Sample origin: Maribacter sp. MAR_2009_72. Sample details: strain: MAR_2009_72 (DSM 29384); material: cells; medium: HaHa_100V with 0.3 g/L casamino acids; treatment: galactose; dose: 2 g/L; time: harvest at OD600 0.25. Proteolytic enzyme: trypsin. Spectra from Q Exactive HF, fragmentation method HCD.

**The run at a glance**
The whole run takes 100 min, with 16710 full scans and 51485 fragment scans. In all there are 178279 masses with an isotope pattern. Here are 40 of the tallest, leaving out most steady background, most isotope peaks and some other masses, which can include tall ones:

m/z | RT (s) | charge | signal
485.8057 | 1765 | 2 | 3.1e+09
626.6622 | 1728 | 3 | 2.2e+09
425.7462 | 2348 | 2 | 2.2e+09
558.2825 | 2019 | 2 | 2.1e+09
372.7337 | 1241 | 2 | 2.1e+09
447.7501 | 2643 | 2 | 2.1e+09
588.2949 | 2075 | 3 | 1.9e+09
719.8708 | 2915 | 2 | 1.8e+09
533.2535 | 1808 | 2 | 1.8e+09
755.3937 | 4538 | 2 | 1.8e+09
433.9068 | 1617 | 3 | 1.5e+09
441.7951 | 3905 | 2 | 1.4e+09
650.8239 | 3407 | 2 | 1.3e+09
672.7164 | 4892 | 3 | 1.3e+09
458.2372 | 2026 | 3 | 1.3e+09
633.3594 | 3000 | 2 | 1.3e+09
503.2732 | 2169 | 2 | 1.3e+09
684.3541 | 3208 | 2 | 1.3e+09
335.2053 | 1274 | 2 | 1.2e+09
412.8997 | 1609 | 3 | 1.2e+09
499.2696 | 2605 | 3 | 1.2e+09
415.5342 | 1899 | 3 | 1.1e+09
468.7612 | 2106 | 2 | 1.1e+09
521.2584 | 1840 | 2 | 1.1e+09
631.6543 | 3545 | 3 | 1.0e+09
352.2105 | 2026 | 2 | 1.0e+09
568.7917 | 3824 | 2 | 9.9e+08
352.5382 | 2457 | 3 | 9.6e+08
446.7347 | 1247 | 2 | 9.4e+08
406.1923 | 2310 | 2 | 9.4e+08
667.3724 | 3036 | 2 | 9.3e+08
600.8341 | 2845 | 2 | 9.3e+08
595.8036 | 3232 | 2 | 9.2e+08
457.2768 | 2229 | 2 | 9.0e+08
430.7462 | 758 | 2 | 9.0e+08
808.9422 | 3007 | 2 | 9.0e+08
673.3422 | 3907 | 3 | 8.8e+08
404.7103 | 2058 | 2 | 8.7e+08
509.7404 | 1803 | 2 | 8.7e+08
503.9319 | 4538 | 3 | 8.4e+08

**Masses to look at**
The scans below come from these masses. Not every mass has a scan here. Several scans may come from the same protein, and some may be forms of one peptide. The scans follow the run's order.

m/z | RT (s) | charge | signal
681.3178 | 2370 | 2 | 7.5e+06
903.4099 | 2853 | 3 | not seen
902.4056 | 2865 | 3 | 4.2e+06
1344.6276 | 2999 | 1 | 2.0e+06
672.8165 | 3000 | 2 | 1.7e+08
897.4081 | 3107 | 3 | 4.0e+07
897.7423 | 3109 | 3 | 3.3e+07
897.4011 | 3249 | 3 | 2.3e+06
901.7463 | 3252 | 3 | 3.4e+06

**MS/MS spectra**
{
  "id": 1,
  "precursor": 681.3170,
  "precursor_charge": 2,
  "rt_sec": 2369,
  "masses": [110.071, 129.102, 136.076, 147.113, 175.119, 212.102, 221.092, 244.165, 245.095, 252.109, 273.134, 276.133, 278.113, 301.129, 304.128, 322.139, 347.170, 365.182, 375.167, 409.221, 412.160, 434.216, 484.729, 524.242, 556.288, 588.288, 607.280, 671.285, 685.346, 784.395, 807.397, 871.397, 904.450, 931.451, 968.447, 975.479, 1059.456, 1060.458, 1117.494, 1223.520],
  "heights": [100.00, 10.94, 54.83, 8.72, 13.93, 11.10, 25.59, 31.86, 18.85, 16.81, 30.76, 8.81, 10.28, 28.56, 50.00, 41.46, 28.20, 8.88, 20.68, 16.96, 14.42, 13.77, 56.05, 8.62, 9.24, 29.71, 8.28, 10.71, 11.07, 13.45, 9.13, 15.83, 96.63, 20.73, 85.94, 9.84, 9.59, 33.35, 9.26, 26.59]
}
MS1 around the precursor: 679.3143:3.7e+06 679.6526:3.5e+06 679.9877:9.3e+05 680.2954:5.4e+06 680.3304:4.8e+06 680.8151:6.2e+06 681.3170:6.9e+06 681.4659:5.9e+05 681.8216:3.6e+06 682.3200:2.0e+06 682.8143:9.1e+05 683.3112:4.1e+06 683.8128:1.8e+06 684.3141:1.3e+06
Peaks accounted for: y1 175.119, y3 409.221, y4 524.242, y5 671.285, y7 871.397, y8 968.447, y8^2+ 484.729, b2 221.092, b3 322.139, y5-CH4SO 607.280, y7-CH4SO 807.397, y8-CH4SO 904.450, b3-H2O 304.128, b4-H2O 375.167, imm(Y) 136.076
Interpretation: YGTAPSIM[Oxidation]DYAR via the M+1 peak
Est. probability: 99%
Source protein: Zinc-dependent metalloprotease (SAMN05192540_0497, A0A1H4JPF0, Maribacter dokdonensis)

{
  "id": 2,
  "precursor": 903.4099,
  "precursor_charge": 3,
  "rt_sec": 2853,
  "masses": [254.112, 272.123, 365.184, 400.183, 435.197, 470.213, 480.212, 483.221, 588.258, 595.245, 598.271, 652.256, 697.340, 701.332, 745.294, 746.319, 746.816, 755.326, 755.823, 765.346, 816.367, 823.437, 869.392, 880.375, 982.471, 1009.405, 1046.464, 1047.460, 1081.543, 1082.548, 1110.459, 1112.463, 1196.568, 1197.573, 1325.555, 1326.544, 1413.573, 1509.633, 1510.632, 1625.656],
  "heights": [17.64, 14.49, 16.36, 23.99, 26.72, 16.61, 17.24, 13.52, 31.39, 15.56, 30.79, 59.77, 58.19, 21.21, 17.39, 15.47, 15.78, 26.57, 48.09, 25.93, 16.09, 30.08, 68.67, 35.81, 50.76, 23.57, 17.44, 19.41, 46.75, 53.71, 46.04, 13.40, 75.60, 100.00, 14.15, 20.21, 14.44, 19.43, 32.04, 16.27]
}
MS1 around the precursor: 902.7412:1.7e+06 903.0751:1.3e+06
Peaks accounted for: y3 365.184, y4 480.212, y6 652.256, y7 765.346, y8 880.375, y9 1009.405, y10 1110.459, y12 1325.555, y14 1509.633, y14^2+ 755.326, b4 470.213, b5 598.271, b6 697.340, b8 869.392, b8^2+ 435.197, b9 982.471, b10 1081.543, b11 1196.568, y6-CH4SO 588.258, y8-CH4SO 816.367, y10-CH4SO 1046.464, y14-H2O^2+ 746.319, b9-NH3^2+ 483.221, int VGD 272.123, int QVGD 400.183, y14-H2O^2+ isotope 746.816, y14^2+ isotope 755.823, y10-CH4SO isotope 1047.460, b10 isotope 1082.548, b11 isotope 1197.573, y14 isotope 1510.632
Interpretation: FGHQQVGDIVDPSSQTEDLGDDAM[Oxidation]K via the M+3 peak
Est. probability: 98%
Source protein: Zinc-dependent metalloprotease (SAMN05192540_0497, A0A1H4JPF0, Maribacter dokdonensis)

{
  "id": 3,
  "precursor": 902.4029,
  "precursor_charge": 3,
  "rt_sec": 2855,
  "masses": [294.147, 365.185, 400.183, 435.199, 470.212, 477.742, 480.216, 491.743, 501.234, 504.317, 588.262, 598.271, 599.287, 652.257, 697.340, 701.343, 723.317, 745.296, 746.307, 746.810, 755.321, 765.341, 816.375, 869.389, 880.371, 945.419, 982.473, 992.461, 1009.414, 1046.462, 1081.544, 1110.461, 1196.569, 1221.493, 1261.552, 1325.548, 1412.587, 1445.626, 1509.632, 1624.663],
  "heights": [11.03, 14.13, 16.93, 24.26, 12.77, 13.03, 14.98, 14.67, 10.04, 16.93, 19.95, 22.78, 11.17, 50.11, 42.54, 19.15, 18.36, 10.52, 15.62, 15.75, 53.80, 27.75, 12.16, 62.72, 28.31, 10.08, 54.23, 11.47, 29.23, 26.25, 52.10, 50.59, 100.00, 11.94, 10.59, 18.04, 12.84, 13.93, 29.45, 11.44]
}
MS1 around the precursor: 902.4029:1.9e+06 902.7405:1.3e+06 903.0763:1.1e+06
Peaks accounted for: y2 294.147, y3 365.185, y4 480.216, y6 652.257, y7 765.341, y8 880.371, y9 1009.414, y10 1110.461, y12 1325.548, y13 1412.587, y14 1509.632, y14^2+ 755.321, y15 1624.663, b4 470.212, b5 598.271, b6 697.340, b8 869.389, b8^2+ 435.199, b9 982.473, b9^2+ 491.743, b10 1081.544, b11 1196.569, y6-CH4SO 588.262, y7-CH4SO 701.343, y8-CH4SO 816.375, y9-CH4SO 945.419, y10-CH4SO 1046.462, y11-NH3 1221.493, y12-CH4SO 1261.552, y14-CH4SO^2+ 723.317, y14-H2O^2+ 746.307, y14-NH3^2+ 746.810, int QVGD 400.183
Interpretation: FGHQQVGDIVDPSSQTEDLGDDAM[Oxidation]K
Est. probability: 99%
Source protein: Zinc-dependent metalloprotease (SAMN05192540_0497, A0A1H4JPF0, Maribacter dokdonensis)

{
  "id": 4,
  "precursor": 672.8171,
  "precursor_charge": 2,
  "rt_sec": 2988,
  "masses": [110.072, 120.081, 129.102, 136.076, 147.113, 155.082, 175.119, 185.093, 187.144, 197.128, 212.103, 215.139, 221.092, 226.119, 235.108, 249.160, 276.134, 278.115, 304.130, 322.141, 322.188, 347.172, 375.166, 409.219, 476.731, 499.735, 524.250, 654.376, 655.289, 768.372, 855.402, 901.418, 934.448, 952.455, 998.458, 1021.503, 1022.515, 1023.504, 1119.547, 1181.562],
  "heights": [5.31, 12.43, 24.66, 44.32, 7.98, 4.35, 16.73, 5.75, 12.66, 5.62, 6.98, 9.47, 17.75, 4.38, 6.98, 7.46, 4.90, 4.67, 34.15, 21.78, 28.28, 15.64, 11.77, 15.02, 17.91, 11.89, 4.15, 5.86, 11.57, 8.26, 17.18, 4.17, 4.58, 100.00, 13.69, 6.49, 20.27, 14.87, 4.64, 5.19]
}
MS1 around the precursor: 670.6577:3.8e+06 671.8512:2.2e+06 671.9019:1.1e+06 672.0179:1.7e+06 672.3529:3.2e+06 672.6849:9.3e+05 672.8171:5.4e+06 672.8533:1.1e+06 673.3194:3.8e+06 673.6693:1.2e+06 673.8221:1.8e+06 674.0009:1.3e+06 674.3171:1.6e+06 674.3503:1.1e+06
Peaks accounted for: y1 175.119, y3 409.219, y4 524.250, y5 655.289, y6 768.372, y7 855.402, y8 952.455, y8^2+ 476.731, y9 1023.504, y11 1181.562, b2 221.092, b3 322.141, y8-H2O 934.448, b3-H2O 304.130, b4-H2O 375.166, int PS 185.093, int YA 235.108, imm(Y) 136.076
Interpretation: YGTAPSIMDYAR
Est. probability: 99%
Source protein: Zinc-dependent metalloprotease (SAMN05192540_0497, A0A1H4JPF0, Maribacter dokdonensis)

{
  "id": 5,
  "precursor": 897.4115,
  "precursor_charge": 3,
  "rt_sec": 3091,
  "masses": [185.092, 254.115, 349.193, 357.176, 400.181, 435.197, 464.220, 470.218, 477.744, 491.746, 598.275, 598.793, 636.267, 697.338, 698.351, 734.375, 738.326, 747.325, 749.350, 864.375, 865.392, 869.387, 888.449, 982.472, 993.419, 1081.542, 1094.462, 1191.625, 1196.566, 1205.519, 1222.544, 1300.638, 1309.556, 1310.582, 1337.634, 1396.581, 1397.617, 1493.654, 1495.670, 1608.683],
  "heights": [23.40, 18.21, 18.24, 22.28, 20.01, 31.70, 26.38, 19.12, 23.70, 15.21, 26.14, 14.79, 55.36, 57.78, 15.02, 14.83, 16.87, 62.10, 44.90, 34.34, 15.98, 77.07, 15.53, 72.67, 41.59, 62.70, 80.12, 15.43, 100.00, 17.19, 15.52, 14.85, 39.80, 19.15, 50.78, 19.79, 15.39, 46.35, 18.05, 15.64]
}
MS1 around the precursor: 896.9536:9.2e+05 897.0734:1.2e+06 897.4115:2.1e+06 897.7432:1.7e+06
Peaks accounted for: y3 349.193, y4 464.220, y6 636.267, y7 749.350, y8 864.375, y9 993.419, y10 1094.462, y11 1222.544, y12 1309.556, y13 1396.581, y14 1493.654, y14^2+ 747.325, y15 1608.683, b4 470.218, b5 598.275, b6 697.338, b8 869.387, b8^2+ 435.197, b9 982.472, b9^2+ 491.746, b10 1081.542, b11 1196.566, b11^2+ 598.793, y11-NH3 1205.519, y14-H2O^2+ 738.326, int PS 185.092, int QVGD 400.181
Interpretation: FGHQQVGDIVDPSSQTEDLGDDAMK via the M+1 peak
Est. probability: 99%
Source protein: Zinc-dependent metalloprotease (SAMN05192540_0497, A0A1H4JPF0, Maribacter dokdonensis)

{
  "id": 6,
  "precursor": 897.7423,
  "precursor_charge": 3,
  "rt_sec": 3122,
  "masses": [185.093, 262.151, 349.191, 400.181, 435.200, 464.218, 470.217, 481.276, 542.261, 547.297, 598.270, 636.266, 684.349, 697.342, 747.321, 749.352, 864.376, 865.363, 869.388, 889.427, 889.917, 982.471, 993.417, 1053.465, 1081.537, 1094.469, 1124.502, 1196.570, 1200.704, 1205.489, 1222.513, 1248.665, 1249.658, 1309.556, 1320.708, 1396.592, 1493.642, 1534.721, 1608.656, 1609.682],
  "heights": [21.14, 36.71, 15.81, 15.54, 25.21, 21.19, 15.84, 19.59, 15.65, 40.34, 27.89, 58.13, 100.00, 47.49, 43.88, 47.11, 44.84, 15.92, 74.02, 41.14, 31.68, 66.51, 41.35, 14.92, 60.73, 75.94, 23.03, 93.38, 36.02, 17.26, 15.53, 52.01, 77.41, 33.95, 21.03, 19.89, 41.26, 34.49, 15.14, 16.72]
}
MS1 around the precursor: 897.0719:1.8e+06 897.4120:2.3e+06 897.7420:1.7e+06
Peaks accounted for: y3 349.191, y4 464.218, y6 636.266, y7 749.352, y8 864.376, y9 993.417, y10 1094.469, y11 1222.513, y12 1309.556, y13 1396.592, y14 1493.642, y14^2+ 747.321, y15 1608.656, b4 470.217, b5 598.270, b6 697.342, b8 869.388, b8^2+ 435.200, b9 982.471, b10 1081.537, b11 1196.570, y11-NH3 1205.489, int PS 185.093, int QVGD 400.181
Interpretation: FGHQQVGDIVDPSSQTEDLGDDAMK via the M+2 peak
Est. probability: 99%
Source protein: Zinc-dependent metalloprotease (SAMN05192540_0497, A0A1H4JPF0, Maribacter dokdonensis)

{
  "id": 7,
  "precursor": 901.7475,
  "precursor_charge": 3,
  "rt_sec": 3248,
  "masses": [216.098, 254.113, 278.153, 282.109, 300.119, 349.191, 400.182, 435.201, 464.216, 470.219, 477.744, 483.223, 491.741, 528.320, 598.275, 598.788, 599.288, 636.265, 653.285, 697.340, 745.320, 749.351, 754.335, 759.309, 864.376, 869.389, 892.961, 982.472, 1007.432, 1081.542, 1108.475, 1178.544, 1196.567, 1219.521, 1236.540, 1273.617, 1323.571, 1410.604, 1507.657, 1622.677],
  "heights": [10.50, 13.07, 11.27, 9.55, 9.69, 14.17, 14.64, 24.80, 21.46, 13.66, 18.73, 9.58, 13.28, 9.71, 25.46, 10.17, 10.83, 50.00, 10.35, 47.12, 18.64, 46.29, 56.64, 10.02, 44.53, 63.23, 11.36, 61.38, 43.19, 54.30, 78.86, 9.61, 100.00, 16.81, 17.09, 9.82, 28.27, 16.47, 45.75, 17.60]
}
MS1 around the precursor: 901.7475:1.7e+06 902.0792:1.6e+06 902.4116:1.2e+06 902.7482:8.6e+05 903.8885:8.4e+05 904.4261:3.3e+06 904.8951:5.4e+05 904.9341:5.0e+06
Compared with scan 3, this peptide measures about 1.97 Da lighter. The peaks in common include that scan's b5, b6, b8, b8^2+, b9, b9^2+, b10 and b11. Moved by the same mass: scan 3's y9 to 1007.432, y10 to 1108.475, y12 to 1323.571, y13 to 1410.604, y14 to 1507.657.
Peaks accounted for: y2 278.153, y3 349.191, y4 464.216, y6 636.265, y7 749.351, y8 864.376, y9 1007.432, y10 1108.475, y11 1236.540, y12 1323.571, y13 1410.604, y14 1507.657, y14^2+ 754.335, y15 1622.677, b4 470.219, b5 598.275, b6 697.340, b8 869.389, b8^2+ 435.201, b9 982.472, b9^2+ 491.741, b10 1081.542, b11 1196.567, b11^2+ 598.788, y11-NH3 1219.521, y12-H2O^2+ 653.285, y14-H2O^2+ 745.320, b9-NH3^2+ 483.223, int SQ 216.098, int DPS-H2O 282.109, int DPS 300.119, int QVGD 400.182, b11^2+ isotope 599.288
Interpretation: FGHQQVGDIVDPSSQTE[Methyl]DLGDDAMK
Est. probability: 90%
Source protein: Zinc-dependent metalloprotease (SAMN05192540_0497, A0A1H4JPF0, Maribacter dokdonensis)

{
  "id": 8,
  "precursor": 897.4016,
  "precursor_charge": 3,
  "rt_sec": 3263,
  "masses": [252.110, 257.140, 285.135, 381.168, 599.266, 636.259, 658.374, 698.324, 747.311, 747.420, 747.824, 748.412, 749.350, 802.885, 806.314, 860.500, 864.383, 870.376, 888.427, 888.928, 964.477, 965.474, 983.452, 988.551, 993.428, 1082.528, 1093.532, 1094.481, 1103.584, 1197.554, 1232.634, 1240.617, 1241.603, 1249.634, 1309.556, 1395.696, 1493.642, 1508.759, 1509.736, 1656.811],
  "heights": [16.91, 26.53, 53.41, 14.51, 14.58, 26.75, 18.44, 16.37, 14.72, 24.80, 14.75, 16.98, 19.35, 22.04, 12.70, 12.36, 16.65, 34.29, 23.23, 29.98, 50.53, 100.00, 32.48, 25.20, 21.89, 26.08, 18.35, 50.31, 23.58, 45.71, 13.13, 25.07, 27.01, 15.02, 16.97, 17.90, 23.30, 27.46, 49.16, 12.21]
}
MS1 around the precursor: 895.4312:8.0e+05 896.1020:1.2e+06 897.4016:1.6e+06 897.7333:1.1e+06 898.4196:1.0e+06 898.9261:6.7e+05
Peaks accounted for: y6 636.259, y7 749.350, y8 864.383, y9 993.428, y10 1094.481, y12 1309.556, y14 1493.642, y14^2+ 747.311, b5 599.266, b6 698.324, b8 870.376, b9 983.452, b10 1082.528, b11 1197.554
Interpretation: FGHQ[Deamidated]QVGDIVDPSSQTEDLGDDAMK
Est. probability: 50%
Other candidates: FGHQQ[Deamidated]VGDIVDPSSQTEDLGDDAMK (prob. 45%)
Too few site-determining ions to place the modification firmly.
Source protein: Zinc-dependent metalloprotease (SAMN05192540_0497, A0A1H4JPF0, Maribacter dokdonensis)

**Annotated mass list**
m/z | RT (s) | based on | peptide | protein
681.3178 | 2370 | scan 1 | YGTAPSIM[Oxidation]DYAR via the M+1 peak | Zinc-dependent metalloprotease (A0A1H4JPF0)
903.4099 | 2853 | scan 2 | FGHQQVGDIVDPSSQTEDLGDDAM[Oxidation]K via the M+3 peak | Zinc-dependent metalloprotease (A0A1H4JPF0)
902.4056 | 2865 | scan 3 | FGHQQVGDIVDPSSQTEDLGDDAM[Oxidation]K | Zinc-dependent metalloprotease (A0A1H4JPF0)
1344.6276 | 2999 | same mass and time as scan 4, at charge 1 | YGTAPSIMDYAR | Zinc-dependent metalloprotease (A0A1H4JPF0)
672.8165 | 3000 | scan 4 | YGTAPSIMDYAR | Zinc-dependent metalloprotease (A0A1H4JPF0)
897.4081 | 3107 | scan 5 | FGHQQVGDIVDPSSQTEDLGDDAMK via the M+1 peak | Zinc-dependent metalloprotease (A0A1H4JPF0)
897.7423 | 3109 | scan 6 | FGHQQVGDIVDPSSQTEDLGDDAMK via the M+2 peak | Zinc-dependent metalloprotease (A0A1H4JPF0)
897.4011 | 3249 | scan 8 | FGHQ[Deamidated]QVGDIVDPSSQTEDLGDDAMK (site uncertain) | Zinc-dependent metalloprotease (A0A1H4JPF0)
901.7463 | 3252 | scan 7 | FGHQQVGDIVDPSSQTE[Methyl]DLGDDAMK | Zinc-dependent metalloprotease (A0A1H4JPF0)

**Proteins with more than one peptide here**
- Scans 1, 2, 3, 4, 5, 6, 7 and 8: 2 peptides of Zinc-dependent metalloprotease (SAMN05192540_0497, A0A1H4JPF0, Maribacter dokdonensis). These scans cover residues 475-486 and 546-570 of its 829 residues.